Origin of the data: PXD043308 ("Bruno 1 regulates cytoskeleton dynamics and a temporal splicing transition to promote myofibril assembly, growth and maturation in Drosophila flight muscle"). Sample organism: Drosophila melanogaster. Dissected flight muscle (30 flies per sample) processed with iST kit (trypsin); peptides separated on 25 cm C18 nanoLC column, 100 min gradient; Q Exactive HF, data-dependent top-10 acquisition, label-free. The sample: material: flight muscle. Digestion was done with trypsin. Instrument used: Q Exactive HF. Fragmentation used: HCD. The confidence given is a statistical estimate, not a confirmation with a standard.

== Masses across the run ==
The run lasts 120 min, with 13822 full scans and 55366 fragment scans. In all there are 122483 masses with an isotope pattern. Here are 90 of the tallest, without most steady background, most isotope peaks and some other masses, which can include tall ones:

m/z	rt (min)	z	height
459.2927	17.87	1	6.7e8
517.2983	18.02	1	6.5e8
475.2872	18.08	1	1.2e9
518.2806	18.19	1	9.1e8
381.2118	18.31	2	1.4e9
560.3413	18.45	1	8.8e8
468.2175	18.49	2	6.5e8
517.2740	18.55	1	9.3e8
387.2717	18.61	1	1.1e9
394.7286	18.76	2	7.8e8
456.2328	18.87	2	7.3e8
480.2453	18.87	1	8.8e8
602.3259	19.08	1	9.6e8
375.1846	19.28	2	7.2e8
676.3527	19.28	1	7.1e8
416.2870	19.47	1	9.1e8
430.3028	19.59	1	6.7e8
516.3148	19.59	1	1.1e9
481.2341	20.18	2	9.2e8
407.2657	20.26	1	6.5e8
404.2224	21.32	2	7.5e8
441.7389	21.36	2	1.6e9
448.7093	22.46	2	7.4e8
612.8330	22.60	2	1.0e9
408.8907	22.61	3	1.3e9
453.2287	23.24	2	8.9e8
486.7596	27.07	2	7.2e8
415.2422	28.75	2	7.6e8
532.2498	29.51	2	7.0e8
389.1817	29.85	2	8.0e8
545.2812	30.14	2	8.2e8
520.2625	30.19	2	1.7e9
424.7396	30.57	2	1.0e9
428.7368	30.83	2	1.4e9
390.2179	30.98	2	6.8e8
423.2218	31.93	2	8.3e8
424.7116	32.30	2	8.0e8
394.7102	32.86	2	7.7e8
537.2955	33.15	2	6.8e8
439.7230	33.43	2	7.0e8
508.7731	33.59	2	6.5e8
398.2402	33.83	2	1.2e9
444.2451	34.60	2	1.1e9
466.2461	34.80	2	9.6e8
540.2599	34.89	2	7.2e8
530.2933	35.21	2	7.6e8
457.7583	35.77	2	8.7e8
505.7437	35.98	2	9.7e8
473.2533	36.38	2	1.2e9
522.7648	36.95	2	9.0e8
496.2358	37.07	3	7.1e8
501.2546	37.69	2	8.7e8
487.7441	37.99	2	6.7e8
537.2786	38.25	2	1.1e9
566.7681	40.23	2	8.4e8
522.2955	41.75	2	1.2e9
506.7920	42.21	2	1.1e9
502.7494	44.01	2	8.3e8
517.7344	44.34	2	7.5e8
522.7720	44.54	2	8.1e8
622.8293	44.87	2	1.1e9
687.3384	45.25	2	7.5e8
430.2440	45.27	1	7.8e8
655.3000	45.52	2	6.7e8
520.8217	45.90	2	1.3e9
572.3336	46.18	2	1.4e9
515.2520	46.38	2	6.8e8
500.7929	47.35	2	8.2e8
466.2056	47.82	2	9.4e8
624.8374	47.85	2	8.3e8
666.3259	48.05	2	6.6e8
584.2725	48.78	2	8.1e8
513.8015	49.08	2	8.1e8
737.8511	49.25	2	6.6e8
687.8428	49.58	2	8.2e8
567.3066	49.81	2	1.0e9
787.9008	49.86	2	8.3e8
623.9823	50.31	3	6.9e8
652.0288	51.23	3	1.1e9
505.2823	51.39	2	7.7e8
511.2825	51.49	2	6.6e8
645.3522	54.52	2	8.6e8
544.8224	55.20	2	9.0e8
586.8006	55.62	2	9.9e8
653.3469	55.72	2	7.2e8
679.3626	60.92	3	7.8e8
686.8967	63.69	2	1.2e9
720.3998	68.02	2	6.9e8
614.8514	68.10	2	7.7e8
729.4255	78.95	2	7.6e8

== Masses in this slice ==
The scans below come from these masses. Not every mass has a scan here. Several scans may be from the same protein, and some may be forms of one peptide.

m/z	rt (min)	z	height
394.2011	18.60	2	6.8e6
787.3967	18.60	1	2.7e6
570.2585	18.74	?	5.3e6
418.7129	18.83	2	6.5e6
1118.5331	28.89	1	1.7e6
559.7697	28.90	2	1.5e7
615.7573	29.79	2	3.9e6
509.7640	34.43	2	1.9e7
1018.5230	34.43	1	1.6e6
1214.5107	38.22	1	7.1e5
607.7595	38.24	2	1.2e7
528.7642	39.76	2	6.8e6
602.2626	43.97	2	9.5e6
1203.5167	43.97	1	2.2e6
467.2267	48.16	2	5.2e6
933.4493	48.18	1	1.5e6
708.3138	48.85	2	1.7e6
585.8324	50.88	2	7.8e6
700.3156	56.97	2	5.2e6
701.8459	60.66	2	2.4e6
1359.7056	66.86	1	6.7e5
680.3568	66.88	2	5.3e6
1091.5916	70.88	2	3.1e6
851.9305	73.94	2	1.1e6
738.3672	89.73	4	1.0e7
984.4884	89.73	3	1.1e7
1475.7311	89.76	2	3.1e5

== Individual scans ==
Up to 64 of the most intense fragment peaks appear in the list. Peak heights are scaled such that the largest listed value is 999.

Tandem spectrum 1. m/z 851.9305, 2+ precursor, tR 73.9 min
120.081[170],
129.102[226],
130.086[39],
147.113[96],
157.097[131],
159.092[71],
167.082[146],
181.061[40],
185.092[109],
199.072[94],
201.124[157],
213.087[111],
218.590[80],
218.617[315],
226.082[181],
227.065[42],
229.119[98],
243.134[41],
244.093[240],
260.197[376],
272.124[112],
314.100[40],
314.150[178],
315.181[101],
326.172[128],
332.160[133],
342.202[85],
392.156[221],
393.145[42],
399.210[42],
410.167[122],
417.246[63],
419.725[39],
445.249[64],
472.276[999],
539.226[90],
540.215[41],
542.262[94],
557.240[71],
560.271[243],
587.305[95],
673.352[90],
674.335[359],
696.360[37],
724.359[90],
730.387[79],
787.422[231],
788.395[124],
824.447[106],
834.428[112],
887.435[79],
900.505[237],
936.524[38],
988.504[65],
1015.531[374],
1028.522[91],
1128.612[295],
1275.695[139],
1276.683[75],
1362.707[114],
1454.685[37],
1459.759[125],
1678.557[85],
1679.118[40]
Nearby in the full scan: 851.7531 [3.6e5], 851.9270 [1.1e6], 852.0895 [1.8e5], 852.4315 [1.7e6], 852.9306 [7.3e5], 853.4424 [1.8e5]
Ion assignments: 147.11 [y1 +K], 260.20 [y2 +L], 472.28 [y4 +PD], 587.31 [y5 +D], 674.34 [y6 +S], 787.42 [y7 +I], 900.51 [y8 +L], 1015.53 [y9 +D], 1128.61 [y10 +L], 1275.70 [y11 +F], 1362.71 [y12 +S], 1459.76 [y13 +P], 730.39 [y13++], 244.09 [b2 +EN], 129.10 [y1-H2O], 130.09 [y1-NH3], 673.35 [y12-NH3++], 226.08 [b2-H2O], 227.07 [b2-NH3], 410.17 [b4-H2O], 557.24 [b5-H2O], 157.10 [internal PS-CO], 167.08 [internal PS-H2O], 185.09 [internal PS], 201.12 [internal IS], 213.09 [internal DP], 229.12 [internal LD], 314.15 [internal PSF-H2O], 326.17 [internal PDL], 332.16 [internal PSF], 342.20 [internal LDL], 560.27 [internal PSFLD], 120.08 [Imm-F]
Rank 1: ENPSFLDLISDPDLK 99%
Protein: Trehalase (Treh, Q9W2M2)

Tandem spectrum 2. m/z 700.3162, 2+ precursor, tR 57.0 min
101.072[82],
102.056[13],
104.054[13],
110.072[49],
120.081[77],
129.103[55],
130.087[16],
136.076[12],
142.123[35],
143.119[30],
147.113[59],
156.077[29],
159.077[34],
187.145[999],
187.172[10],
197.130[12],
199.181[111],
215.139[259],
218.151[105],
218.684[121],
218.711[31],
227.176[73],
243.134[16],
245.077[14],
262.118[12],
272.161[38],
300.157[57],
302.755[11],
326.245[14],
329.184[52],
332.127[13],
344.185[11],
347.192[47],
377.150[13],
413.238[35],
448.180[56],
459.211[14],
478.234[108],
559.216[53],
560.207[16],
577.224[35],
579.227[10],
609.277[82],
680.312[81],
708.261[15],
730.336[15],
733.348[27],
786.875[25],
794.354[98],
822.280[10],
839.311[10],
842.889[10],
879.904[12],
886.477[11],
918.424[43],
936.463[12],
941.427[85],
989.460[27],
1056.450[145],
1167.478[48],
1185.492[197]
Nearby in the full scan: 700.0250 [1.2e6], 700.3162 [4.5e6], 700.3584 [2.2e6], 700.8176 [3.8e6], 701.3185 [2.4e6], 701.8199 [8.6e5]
Ion assignments: 147.11 [y1 +K], 218.15 [y2 +A], 347.19 [y3 +E], 478.23 [y4 +M], 609.28 [y5 +M], 680.31 [y6 +A], 794.35 [y7 +N], 941.43 [y8 +F], 1056.45 [y9 +D], 1185.49 [y10 +E], 215.14 [b2 +TL], 344.19 [b3 +E], 459.21 [b4 +D], 129.10 [y1-H2O], 130.09 [y1-NH3], 329.18 [y3-H2O], 1167.48 [y10-H2O], 197.13 [b2-H2O], 187.15 [a2], 243.13 [internal LE], 245.08 [internal ED], 262.12 [internal FN], 332.13 [internal MEA], 448.18 [internal DFNA], 102.06 [Imm-E], 104.05 [Imm-M], 120.08 [Imm-F]
Rank 1: TLEDFNAMMEAK 99%
Protein: Trehalase (Treh, Q9W2M2)

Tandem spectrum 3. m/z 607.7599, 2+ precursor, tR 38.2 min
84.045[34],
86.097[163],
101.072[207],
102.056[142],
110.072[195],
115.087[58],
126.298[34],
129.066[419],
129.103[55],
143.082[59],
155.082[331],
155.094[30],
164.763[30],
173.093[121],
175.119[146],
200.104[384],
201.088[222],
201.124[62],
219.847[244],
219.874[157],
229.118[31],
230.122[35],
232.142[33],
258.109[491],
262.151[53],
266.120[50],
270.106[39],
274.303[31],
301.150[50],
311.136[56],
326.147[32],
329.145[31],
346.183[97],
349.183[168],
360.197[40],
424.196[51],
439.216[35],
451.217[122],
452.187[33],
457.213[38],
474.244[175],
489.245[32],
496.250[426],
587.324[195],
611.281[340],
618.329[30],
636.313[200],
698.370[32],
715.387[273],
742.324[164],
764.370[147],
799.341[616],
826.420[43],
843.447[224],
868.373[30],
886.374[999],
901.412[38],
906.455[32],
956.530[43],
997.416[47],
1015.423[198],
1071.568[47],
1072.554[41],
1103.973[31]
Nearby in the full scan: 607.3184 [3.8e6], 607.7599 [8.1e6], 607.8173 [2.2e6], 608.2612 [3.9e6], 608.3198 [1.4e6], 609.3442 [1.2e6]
Ion assignments: 175.12 [y1 +R], 262.15 [y2 +S], 349.18 [y3 +S], 496.25 [y4 +F], 611.28 [y5 +D], 742.32 [y6 +M], 799.34 [y7 +G], 886.37 [y8 +S], 1015.42 [y9 +E], 129.07 [b2 +AG], 200.10 [b3 +A], 329.15 [b4 +E], 868.37 [y8-H2O], 997.42 [y9-H2O], 311.14 [b4-H2O], 101.07 [a2], 301.15 [a4], 173.09 [internal AE-CO], 201.09 [internal AE], 258.11 [internal GAE], 84.05 [Imm-E-H2O], 102.06 [Imm-E]
Rank 1: AGAESGMDFSSR 99%
Protein: Trehalase (Treh, Q9W2M2)

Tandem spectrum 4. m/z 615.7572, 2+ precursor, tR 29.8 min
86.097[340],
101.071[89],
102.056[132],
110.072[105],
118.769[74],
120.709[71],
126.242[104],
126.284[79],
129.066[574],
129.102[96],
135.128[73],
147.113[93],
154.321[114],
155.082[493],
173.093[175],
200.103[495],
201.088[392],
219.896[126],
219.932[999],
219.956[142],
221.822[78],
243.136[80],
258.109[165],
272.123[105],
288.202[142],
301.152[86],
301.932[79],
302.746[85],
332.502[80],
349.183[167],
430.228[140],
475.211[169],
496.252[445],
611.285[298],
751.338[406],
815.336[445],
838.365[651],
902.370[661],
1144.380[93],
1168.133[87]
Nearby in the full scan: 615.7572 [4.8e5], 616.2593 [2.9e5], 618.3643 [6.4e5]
Relative to scan 3, the neutral mass is about 15.99 Da heavier. Recurring here: that scan's b2, b3, y3, y4 and y5. Shifted by that mass: that scan's y7 to 815.34, y8 to 902.37.
Ion assignments: 349.18 [y3 +SSR], 496.25 [y4 +F], 611.29 [y5 +D], 815.34 [y7 +GM(+15.99)], 902.37 [y8 +S], 129.07 [b2 +AG], 200.10 [b3 +A], 751.34 [y7-CH4SO], 838.37 [y8-CH4SO], 101.07 [a2], 258.11 [internal GAE], 102.06 [Imm-E]
Rank 1: AGAESGM(+15.99)DFSSR 99%
Protein: Trehalase (Treh, Q9W2M2)

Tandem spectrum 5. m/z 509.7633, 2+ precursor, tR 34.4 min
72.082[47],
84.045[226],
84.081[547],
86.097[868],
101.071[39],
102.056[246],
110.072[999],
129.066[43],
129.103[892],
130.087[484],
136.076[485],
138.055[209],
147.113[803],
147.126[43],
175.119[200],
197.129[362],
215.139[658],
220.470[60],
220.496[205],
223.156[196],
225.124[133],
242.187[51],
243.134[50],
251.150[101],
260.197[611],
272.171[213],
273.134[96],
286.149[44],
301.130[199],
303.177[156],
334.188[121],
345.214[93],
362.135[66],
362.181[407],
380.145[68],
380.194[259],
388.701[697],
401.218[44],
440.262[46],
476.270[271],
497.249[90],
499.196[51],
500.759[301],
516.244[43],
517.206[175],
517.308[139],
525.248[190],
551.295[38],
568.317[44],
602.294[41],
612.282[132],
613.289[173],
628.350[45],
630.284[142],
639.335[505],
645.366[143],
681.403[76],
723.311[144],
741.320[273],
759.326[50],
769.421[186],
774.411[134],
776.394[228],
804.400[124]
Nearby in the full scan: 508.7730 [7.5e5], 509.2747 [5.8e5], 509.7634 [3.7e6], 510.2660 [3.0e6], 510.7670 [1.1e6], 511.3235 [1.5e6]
Ion assignments: 147.11 [y1 +K], 260.20 [y2 +L], 476.27 [y4 +SE], 639.34 [y5 +Y], 776.39 [y6 +H], 388.70 [y6++], 243.13 [b2 +EL], 380.19 [b3 +H], 630.28 [b5 +YS], 759.33 [b6 +E], 129.10 [y1-H2O], 130.09 [y1-NH3], 242.19 [y2-H2O], 225.12 [b2-H2O], 362.18 [b3-H2O], 525.25 [b4-H2O], 612.28 [b5-H2O], 741.32 [b6-H2O], 102.06 [a1], 215.14 [a2], 602.29 [a5], 500.76 [prec-H2O++], 223.16 [internal LH-CO], 251.15 [internal LH], 273.13 [internal HY-CO], 301.13 [internal HY], 362.14 [internal YSE-H2O], 380.15 [internal YSE], 517.21 [internal HYSE], 84.05 [Imm-E-H2O], 84.08 [Imm-K-NH3], 86.10 [Imm-L/I], 110.07 [Imm-H], 136.08 [Imm-Y]
Rank 1: ELHYSELK 99%
Protein: Trehalase (Treh, Q9W2M2)

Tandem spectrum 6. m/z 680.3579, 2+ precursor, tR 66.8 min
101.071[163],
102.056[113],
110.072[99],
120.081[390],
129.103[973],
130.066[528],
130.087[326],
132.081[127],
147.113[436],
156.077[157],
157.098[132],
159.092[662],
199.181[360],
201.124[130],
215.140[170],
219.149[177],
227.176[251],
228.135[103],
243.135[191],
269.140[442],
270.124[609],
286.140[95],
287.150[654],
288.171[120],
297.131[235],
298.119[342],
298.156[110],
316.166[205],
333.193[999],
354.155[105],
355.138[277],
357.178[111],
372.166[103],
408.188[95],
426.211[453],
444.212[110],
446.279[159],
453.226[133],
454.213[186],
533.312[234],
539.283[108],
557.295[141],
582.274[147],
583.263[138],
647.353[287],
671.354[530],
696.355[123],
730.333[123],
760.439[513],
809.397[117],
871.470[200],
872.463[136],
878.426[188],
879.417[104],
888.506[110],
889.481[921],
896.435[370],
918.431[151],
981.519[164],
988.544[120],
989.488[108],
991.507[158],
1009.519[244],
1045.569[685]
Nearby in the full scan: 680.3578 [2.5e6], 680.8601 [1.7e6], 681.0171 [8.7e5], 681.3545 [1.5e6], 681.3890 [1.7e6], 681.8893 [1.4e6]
Ion assignments: 147.11 [y1 +K], 333.19 [y2 +W], 446.28 [y3 +I], 533.31 [y4 +S], 647.35 [y5 +N], 760.44 [y6 +L], 889.48 [y7 +E], 988.54 [y8 +V], 1045.57 [y9 +G], 372.17 [b3 +QWG], 129.10 [y1-H2O], 130.09 [y1-NH3], 316.17 [y2-NH3], 871.47 [y7-H2O], 872.46 [y7-NH3], 297.13 [b2-H2O], 298.12 [b2-NH3], 354.16 [b3-H2O], 355.14 [b3-NH3], 453.23 [b4-H2O], 454.21 [b4-NH3], 582.27 [b5-H2O], 809.40 [b7-H2O], 896.44 [b8-H2O], 1009.52 [b9-H2O], 101.07 [a1], 287.15 [a2], 671.35 [prec-H2O++], 157.10 [internal GV], 201.12 [internal SI], 215.14 [internal EL-CO], 228.14 [internal LN], 243.14 [internal EL], 286.14 [internal GVE], 357.18 [internal ELN], 444.21 [internal ELNS], 102.06 [Imm-E], 159.09 [Imm-W]
Rank 1: QWGVELNSIWK 99%
Protein: Trehalase (Treh, Q9W2M2)

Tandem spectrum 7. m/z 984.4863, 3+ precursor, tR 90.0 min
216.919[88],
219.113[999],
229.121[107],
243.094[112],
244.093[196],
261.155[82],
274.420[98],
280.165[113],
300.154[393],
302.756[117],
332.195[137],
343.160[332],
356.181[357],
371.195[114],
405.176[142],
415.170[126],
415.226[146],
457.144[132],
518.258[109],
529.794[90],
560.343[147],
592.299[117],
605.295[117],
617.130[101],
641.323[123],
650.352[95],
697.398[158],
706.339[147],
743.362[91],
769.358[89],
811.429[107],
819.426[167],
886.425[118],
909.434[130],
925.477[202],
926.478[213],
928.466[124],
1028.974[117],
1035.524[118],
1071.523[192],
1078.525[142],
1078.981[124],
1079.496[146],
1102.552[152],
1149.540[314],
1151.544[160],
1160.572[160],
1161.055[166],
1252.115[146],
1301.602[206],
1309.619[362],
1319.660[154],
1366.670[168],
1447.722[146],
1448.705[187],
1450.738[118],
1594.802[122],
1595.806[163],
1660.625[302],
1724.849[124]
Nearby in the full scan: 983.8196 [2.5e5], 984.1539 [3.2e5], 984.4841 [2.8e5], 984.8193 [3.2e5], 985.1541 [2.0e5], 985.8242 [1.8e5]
Ion assignments: 560.34 [y5], 697.40 [y6 +H], 811.43 [y7 +N], 925.48 [y8 +N], 1447.72 [y12], 1594.80 [y13 +F], 1102.55 [y18++], 1252.12 [y21++ +ALD], 1309.62 [y22++ +D], 219.11 [b2 +FA], 332.20 [b3 +I], 518.26 [b5 +DA], 1151.54 [y19-NH3++], 1071.52 [b10-H2O], 300.15 [internal AID], 926.48 [y8 iso1], 1595.81 [y13 iso1]
Rank 1: FAIDALDTLEHEFEFFVNNHNVTVK isolated at M+2 90%
Protein: Trehalase (Treh, Q9W2M2)

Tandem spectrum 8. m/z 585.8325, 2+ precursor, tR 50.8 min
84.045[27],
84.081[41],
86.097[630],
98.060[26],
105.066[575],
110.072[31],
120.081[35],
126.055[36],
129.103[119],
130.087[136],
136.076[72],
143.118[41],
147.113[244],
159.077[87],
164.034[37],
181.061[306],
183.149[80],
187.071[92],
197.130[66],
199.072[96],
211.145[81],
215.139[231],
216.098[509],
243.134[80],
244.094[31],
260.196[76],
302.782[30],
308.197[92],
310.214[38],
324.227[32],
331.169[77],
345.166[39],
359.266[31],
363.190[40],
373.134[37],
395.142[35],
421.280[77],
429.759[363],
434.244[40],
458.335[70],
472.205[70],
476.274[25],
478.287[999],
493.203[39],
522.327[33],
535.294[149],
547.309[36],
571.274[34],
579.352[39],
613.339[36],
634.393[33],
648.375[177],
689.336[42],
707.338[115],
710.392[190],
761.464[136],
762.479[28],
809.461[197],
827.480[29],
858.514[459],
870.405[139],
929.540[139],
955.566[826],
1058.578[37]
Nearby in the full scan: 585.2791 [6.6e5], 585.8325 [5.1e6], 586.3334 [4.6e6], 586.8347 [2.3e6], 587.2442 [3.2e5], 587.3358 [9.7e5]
Ion assignments: 147.11 [y1 +K], 434.24 [y4 +GMV], 535.29 [y5 +T], 648.38 [y6 +L], 761.46 [y7 +L], 858.51 [y8 +P], 429.76 [y8++], 955.57 [y9 +P], 478.29 [y9++], 216.10 [b2 +SQ], 129.10 [y1-H2O], 130.09 [y1-NH3], 199.07 [b2-NH3], 159.08 [internal TG], 183.15 [internal PL-CO], 197.13 [internal LT-H2O], 211.15 [internal PL], 215.14 [internal LT], 308.20 [internal PPL], 324.23 [internal PLL], 421.28 [internal PPLL], 522.33 [internal PPLLT], 579.35 [internal PPLLTG], 613.34 [internal PLLTGM], 84.05 [Imm-Q-NH3], 84.08 [Imm-K-NH3], 86.10 [Imm-L/I]
Rank 1: SQPPLLTGMVK 99%
Protein: Trehalase (Treh, Q9W2M2)

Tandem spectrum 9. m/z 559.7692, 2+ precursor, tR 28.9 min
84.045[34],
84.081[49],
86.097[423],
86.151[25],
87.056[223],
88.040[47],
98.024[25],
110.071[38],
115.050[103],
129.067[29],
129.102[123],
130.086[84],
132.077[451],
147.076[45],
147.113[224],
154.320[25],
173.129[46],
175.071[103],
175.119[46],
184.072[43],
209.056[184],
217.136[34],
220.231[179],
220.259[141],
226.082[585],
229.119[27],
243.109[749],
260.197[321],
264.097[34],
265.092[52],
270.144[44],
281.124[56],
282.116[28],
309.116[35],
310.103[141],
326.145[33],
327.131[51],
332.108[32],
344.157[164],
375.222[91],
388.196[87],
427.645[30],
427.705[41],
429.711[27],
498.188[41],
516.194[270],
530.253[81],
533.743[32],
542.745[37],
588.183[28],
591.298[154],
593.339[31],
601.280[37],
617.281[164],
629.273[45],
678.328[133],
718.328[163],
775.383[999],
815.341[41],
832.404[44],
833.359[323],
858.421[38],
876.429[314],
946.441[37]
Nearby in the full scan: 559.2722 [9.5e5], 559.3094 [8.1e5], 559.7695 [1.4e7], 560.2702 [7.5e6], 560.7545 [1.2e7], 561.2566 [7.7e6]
Ion assignments: 147.11 [y1 +K], 260.20 [y2 +L], 375.22 [y3 +D], 591.30 [y5 +SE], 678.33 [y6 +S], 775.38 [y7 +P], 388.20 [y7++], 876.43 [y8 +T], 243.11 [b2 +NQ], 344.16 [b3 +T], 129.10 [y1-H2O], 130.09 [y1-NH3], 858.42 [y8-H2O], 429.71 [y8-H2O++], 226.08 [b2-NH3], 326.15 [b3-H2O], 327.13 [b3-NH3], 87.06 [a1], 229.12 [internal DL], 332.11 [internal SED], 516.19 [internal PSSED], 629.27 [internal PSSEDL], 84.05 [Imm-E-H2O], 84.08 [Imm-K-NH3], 86.10 [Imm-L/I], 88.04 [Imm-D]
Rank 1: NQTPSSEDLK 99%
Protein: Trehalase (Treh, Q9W2M2)
Likely co-fragmented peptide: SSIDTSSMHR (2+), giving 175.07 [b2], 175.12 [y1], 530.25 [y4], 617.28 [y5], 718.33 [y6], 833.36 [y7], 946.44 [y8]

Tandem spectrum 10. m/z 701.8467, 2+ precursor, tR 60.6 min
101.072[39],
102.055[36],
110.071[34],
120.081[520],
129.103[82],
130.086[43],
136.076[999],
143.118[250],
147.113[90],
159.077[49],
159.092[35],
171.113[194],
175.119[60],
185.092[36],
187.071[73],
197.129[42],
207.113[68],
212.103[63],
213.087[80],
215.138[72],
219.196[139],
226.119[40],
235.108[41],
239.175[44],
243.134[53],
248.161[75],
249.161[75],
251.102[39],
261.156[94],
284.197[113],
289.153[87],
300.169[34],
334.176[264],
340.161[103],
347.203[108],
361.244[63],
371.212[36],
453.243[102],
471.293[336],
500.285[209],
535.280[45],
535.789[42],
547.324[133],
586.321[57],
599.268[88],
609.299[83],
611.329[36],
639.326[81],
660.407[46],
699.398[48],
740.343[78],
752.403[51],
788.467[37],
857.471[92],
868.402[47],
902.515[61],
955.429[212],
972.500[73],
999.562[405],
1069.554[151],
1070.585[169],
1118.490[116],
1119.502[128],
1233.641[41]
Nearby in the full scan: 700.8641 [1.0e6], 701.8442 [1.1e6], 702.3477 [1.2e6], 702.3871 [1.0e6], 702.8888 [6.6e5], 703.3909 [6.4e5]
Ion assignments: 175.12 [y1 +R], 347.20 [y3 +TA], 609.30 [y5 +FD], 740.34 [y6 +M], 868.40 [y7 +Q], 955.43 [y8 +S], 1118.49 [y9 +Y], 171.11 [b2 +GL], 284.20 [b3 +L], 143.12 [a2], 101.07 [Imm-Q], 120.08 [Imm-F], 136.08 [Imm-Y], 1119.50 [y9 iso1]
Rank 1: GLLYSQMFDTAR isolated at M+1 98%
Protein: Trehalase (Treh, Q9W2M2)
Likely co-fragmented peptide: DAFPDSALDPLNK (2+), giving 147.11 [y1], 187.07 [b2], 261.16 [y2], 471.29 [y4], 586.32 [y5], 857.47 [y8], 972.50 [y9], 1069.55 [y10]

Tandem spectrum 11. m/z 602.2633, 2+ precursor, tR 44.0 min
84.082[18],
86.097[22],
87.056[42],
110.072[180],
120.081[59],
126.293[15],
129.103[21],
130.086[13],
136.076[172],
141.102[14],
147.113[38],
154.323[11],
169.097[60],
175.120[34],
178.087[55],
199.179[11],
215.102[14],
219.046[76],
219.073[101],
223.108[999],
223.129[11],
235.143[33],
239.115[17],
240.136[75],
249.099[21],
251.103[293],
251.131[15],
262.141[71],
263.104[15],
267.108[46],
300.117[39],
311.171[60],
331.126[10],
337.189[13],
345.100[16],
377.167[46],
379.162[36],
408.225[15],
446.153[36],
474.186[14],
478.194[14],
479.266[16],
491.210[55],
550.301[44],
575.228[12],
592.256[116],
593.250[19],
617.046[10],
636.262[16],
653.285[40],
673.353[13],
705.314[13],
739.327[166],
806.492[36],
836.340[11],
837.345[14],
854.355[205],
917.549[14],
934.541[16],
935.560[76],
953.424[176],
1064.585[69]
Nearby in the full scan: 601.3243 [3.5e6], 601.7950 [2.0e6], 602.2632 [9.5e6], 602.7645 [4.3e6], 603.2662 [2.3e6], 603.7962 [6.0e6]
Ion assignments: 147.11 [y1 +K], 262.14 [y2 +D], 377.17 [y3 +D], 491.21 [y4 +N], 592.26 [y5 +T], 739.33 [y6 +F], 854.36 [y7 +D], 953.42 [y8 +V], 251.10 [b2 +SY], 129.10 [y1-H2O], 130.09 [y1-NH3], 474.19 [y4-NH3], 575.23 [y5-NH3], 836.34 [y7-H2O], 223.11 [a2], 215.10 [internal VD], 263.10 [internal DF], 331.13 [internal TND], 446.15 [internal TNDD], 478.19 [internal DFTN], 84.08 [Imm-K-NH3], 87.06 [Imm-N], 120.08 [Imm-F], 136.08 [Imm-Y]
Rank 1: SYVDFTNDDK 99%
Protein: Trehalase (Treh, Q9W2M2)

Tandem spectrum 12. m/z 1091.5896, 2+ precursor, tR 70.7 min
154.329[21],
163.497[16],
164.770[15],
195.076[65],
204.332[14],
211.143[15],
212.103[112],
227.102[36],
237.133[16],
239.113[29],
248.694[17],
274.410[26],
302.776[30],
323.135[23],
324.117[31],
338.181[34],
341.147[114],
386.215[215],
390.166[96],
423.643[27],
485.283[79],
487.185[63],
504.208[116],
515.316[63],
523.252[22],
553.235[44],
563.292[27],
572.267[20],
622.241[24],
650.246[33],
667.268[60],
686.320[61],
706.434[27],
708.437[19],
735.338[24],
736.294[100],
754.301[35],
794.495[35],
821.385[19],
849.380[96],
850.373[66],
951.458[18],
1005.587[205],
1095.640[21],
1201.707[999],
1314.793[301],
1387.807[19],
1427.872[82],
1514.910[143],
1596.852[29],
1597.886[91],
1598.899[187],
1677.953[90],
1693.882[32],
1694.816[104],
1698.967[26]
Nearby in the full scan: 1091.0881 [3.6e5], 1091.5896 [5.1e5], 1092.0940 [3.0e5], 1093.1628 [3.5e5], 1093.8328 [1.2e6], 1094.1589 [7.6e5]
Ion assignments: 386.22 [y4], 485.28 [y5 +V], 794.50 [y8 +PVI], 1005.59 [y10 +PN], 1201.71 [y12 +PV], 1314.79 [y13 +I], 1427.87 [y14 +I], 1514.91 [y15 +S], 1677.95 [y16 +Y], 212.10 [b2 +NP], 341.15 [b3 +E], 504.21 [b4 +Y], 667.27 [b5 +Y], 754.30 [b6 +S], 195.08 [b2-NH3], 323.14 [b3-H2O], 324.12 [b3-NH3], 487.19 [b4-NH3], 650.25 [b5-NH3], 736.29 [b6-H2O], 849.38 [b7-H2O], 850.37 [b7-NH3], 211.14 [internal IP], 227.10 [internal PE], 390.17 [internal PEY]
Rank 1: NPEYYSIIPVPNPVIVPGGR isolated at M+1 99%
Protein: Trehalase (Treh, Q9W2M2)

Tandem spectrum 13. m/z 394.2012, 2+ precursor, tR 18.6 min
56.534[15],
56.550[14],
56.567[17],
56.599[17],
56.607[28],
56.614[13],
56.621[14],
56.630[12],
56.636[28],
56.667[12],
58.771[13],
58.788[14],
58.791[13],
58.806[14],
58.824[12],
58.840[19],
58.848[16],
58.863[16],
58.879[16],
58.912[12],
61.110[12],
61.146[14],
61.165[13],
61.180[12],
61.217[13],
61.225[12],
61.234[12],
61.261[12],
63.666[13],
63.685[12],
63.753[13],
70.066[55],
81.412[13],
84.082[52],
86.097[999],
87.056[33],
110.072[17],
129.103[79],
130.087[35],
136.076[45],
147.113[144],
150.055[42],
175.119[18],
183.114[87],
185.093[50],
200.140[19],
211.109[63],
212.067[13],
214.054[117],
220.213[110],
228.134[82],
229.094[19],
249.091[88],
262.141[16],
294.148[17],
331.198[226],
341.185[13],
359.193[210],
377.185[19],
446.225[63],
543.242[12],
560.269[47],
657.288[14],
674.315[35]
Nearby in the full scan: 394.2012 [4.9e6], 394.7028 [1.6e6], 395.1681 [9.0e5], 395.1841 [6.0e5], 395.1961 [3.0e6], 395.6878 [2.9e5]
Ion assignments: 147.11 [y1 +K], 262.14 [y2 +D], 359.19 [y3 +P], 446.23 [y4 +S], 560.27 [y5 +N], 674.32 [y6 +N], 228.13 [b2 +LN], 129.10 [y1-H2O], 130.09 [y1-NH3], 341.19 [y3-H2O], 543.24 [y5-NH3], 657.29 [y6-NH3], 211.11 [b2-NH3], 200.14 [a2], 185.09 [internal SP], 229.09 [internal NN], 70.07 [Imm-P], 84.08 [Imm-K-NH3], 86.10 [Imm-L/I], 87.06 [Imm-N]
Rank 1: LNNSPDK 99%
Protein: Trehalase (Treh, Q9W2M2)

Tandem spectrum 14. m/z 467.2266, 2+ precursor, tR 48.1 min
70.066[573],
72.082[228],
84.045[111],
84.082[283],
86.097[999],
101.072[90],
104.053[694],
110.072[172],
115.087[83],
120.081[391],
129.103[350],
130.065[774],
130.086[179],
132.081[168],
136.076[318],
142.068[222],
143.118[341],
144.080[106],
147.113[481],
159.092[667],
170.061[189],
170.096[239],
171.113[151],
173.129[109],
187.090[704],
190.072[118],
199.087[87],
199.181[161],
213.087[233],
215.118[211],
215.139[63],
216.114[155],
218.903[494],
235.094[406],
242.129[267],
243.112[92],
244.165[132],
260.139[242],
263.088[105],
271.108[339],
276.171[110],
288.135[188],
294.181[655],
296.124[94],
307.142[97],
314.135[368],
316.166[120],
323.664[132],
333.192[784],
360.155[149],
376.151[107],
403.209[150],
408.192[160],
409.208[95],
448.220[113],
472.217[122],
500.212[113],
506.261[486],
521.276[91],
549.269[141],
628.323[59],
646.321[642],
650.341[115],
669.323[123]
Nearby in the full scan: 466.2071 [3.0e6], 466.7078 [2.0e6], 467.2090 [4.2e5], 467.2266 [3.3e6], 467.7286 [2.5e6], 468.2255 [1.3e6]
Ion assignments: 147.11 [y1 +K], 333.19 [y2 +W], 448.22 [y3 +D], 549.27 [y4 +T], 646.32 [y5 +P], 323.66 [y5++], 288.14 [b2 +WT], 129.10 [y1-H2O], 130.09 [y1-NH3], 316.17 [y2-NH3], 260.14 [a2], 296.12 [internal PTD-H2O], 314.14 [internal PTD], 500.21 [internal PTDW], 70.07 [Imm-P], 84.08 [Imm-K-NH3], 159.09 [Imm-W]
Rank 1: WTPTDWK 99%
Protein: Trehalase (Treh, Q9W2M2)

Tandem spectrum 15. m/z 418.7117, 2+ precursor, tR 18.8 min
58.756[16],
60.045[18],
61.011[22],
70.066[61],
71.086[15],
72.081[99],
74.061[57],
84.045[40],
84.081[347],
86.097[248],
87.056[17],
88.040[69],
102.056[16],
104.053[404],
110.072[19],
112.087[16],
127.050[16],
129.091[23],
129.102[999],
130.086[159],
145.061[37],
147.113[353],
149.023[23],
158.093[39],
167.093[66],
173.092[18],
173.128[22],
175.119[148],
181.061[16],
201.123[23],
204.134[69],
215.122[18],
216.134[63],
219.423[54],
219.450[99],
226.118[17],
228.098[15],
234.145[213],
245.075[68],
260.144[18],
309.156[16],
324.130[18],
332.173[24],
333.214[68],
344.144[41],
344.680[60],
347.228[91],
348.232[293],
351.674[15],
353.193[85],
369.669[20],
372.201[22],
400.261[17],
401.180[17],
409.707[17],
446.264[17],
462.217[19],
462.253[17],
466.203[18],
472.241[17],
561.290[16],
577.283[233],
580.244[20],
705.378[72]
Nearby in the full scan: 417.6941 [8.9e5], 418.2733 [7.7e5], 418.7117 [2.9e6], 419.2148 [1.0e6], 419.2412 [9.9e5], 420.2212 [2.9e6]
Ion assignments: 147.11 [y1 +K], 234.15 [y2 +S], 333.21 [y3 +V], 462.25 [y4 +E], 577.28 [y5 +D], 705.38 [y6 +K], 353.19 [y6++], 260.14 [b2 +MK], 129.10 [y1-H2O], 130.09 [y1-NH3], 216.13 [y2-H2O], 344.68 [y6-NH3++], 409.71 [prec-H2O++], 344.14 [internal DEV], 472.24 [internal KDEV], 60.05 [Imm-S], 72.08 [Imm-V], 84.05 [Imm-E-H2O], 84.08 [Imm-K-NH3], 88.04 [Imm-D], 102.06 [Imm-E], 104.05 [Imm-M]
Rank 1: MKDEVSK 99%
Protein: Trehalase (Treh, Q9W2M2)

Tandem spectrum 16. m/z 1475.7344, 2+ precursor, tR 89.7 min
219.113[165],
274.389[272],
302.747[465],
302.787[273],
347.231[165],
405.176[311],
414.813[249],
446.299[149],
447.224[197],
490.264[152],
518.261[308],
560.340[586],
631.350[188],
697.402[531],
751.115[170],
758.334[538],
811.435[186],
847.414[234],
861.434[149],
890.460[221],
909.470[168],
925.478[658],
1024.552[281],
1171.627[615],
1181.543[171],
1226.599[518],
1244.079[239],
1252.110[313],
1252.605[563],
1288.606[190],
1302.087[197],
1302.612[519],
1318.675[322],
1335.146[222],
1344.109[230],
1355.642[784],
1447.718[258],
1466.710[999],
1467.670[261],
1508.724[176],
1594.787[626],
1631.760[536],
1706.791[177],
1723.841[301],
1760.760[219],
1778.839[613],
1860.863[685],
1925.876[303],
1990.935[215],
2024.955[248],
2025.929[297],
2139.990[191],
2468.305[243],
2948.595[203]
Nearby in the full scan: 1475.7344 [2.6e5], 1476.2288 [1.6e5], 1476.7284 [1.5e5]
Ion assignments: 347.23 [y3 +TVK], 446.30 [y4 +V], 560.34 [y5 +N], 697.40 [y6 +H], 811.44 [y7 +N], 925.48 [y8 +N], 1024.55 [y9 +V], 1171.63 [y10 +F], 1318.68 [y11 +F], 1447.72 [y12 +E], 1594.79 [y13 +F], 1723.84 [y14 +E], 1252.11 [y21++], 219.11 [b2 +FA], 447.22 [b4 +ID], 518.26 [b5 +A], 631.35 [b6 +L], 847.41 [b8 +DT], 1226.60 [b11 +LEH], 1355.64 [b12 +E], 1631.76 [b14 +FE], 1778.84 [b15 +F], 1925.88 [b16 +F], 2024.96 [b17 +V], 1706.79 [y14-NH3], 1244.08 [b21-NH3++], 1344.11 [b23-NH3++], 490.26 [a5], 1466.71 [prec-NH3++], 1252.61 [y21++ iso1]
Rank 1: FAIDALDTLEHEFEFFVNNHNVTVK isolated at M+1 99%
Protein: Trehalase (Treh, Q9W2M2)

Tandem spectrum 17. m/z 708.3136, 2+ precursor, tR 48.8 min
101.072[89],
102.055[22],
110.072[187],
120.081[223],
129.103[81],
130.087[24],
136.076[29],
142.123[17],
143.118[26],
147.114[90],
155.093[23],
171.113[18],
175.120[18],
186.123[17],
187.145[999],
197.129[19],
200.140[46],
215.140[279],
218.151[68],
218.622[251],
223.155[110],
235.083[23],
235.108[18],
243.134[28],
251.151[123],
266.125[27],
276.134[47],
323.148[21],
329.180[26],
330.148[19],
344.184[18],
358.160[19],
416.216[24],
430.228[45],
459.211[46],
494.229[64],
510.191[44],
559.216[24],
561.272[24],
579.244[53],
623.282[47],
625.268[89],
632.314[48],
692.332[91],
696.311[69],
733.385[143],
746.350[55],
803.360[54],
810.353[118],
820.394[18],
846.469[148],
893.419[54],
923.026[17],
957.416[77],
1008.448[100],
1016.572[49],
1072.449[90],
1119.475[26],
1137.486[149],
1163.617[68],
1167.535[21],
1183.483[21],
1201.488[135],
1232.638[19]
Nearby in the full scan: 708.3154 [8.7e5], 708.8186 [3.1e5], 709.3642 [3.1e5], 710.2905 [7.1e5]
Compared with scan 2, the neutral mass is about 15.99 Da heavier. Shared peaks include that scan's b2, b3, b4, y1 and y2. Shifted by that mass: scan 2's y4 to 494.23, y5 to 625.27, y6 to 696.31, y7 to 810.35, y8 to 957.42.
Ion assignments: 147.11 [y1 +K], 218.15 [y2 +A], 494.23 [y4 +M(+15.99)E], 625.27 [y5 +M], 696.31 [y6 +A], 810.35 [y7 +N], 957.42 [y8 +F], 1072.45 [y9 +D], 1201.49 [y10 +E], 215.14 [b2 +TL], 344.18 [b3 +E], 459.21 [b4 +D], 129.10 [y1-H2O], 130.09 [y1-NH3], 200.14 [y2-H2O], 329.18 [y3-H2O], 430.23 [y4-CH4SO], 561.27 [y5-CH4SO], 632.31 [y6-CH4SO], 746.35 [y7-CH4SO], 893.42 [y8-CH4SO], 1008.45 [y9-CH4SO], 1137.49 [y10-CH4SO], 1183.48 [y10-H2O], 197.13 [b2-H2O], 187.15 [a2], 243.13 [internal LE], 358.16 [internal LED], 102.06 [Imm-E], 120.08 [Imm-F]
Rank 1: TLEDFNAMM(+15.99)EAK 95%
Protein: Trehalase (Treh, Q9W2M2)

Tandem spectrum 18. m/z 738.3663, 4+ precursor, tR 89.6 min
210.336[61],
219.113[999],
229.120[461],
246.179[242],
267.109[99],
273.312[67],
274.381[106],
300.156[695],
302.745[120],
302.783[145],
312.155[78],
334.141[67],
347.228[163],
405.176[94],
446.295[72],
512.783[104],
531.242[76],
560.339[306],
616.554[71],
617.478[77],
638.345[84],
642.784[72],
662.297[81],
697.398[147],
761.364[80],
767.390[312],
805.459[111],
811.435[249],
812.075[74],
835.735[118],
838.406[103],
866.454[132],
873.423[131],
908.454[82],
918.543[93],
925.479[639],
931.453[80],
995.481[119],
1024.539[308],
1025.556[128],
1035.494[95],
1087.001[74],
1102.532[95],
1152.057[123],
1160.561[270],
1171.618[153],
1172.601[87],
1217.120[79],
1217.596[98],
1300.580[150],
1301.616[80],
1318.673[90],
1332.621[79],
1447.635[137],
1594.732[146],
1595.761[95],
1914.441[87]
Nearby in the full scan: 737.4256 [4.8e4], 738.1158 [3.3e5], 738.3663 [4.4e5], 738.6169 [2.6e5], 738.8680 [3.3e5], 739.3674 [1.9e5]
Ion assignments: 246.18 [y2 +VK], 347.23 [y3 +T], 446.30 [y4 +V], 560.34 [y5 +N], 697.40 [y6 +H], 811.44 [y7 +N], 925.48 [y8 +N], 1024.54 [y9 +V], 512.78 [y9++], 1171.62 [y10 +F], 1318.67 [y11 +F], 995.48 [y16++], 1102.53 [y18++ +TL], 873.42 [y22+++], 219.11 [b2 +FA], 908.45 [y8-NH3], 229.12 [internal ID], 267.11 [internal EH], 300.16 [internal AID]
Rank 1: FAIDALDTLEHEFEFFVNNHNVTVK isolated at M+1 99%
Protein: Trehalase (Treh, Q9W2M2)

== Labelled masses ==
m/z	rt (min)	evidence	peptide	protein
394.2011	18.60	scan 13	LNNSPDK	Treh
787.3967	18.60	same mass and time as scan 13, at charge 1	LNNSPDK	Treh
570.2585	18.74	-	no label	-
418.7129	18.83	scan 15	MKDEVSK	Treh
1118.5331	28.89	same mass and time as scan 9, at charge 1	NQTPSSEDLK	Treh
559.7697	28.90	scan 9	NQTPSSEDLK	Treh
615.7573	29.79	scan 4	AGAESGM(+15.99)DFSSR	Treh
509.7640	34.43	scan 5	ELHYSELK	Treh
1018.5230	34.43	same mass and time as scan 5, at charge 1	ELHYSELK	Treh
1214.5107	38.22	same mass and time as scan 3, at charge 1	AGAESGMDFSSR	Treh
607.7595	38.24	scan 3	AGAESGMDFSSR	Treh
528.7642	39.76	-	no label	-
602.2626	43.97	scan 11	SYVDFTNDDK	Treh
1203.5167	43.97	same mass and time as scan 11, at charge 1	SYVDFTNDDK	Treh
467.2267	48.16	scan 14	WTPTDWK	Treh
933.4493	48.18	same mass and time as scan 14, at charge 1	WTPTDWK	Treh
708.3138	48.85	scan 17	TLEDFNAMM(+15.99)EAK	Treh
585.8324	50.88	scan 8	SQPPLLTGMVK	Treh
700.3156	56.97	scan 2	TLEDFNAMMEAK	Treh
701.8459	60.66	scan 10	GLLYSQMFDTAR isolated at M+1	Treh
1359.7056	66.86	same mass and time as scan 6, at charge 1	QWGVELNSIWK	Treh
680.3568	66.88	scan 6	QWGVELNSIWK	Treh
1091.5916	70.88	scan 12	NPEYYSIIPVPNPVIVPGGR isolated at M+1	Treh
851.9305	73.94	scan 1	ENPSFLDLISDPDLK	Treh
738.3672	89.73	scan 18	FAIDALDTLEHEFEFFVNNHNVTVK isolated at M+1	Treh
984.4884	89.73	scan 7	FAIDALDTLEHEFEFFVNNHNVTVK isolated at M+2	Treh
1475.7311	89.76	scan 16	FAIDALDTLEHEFEFFVNNHNVTVK isolated at M+1	Treh

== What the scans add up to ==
- Scans 1, 2, 3, 4, 5, 6, 7, 8, 9, 10, 11, 12, 13, 14, 15, 16, 17 and 18: 14 peptides of Trehalase (Treh, Q9W2M2). These scans cover residues 84-112, 129-161, 167-193, 208-219, 247-292 and 328-347 of its 596 residues.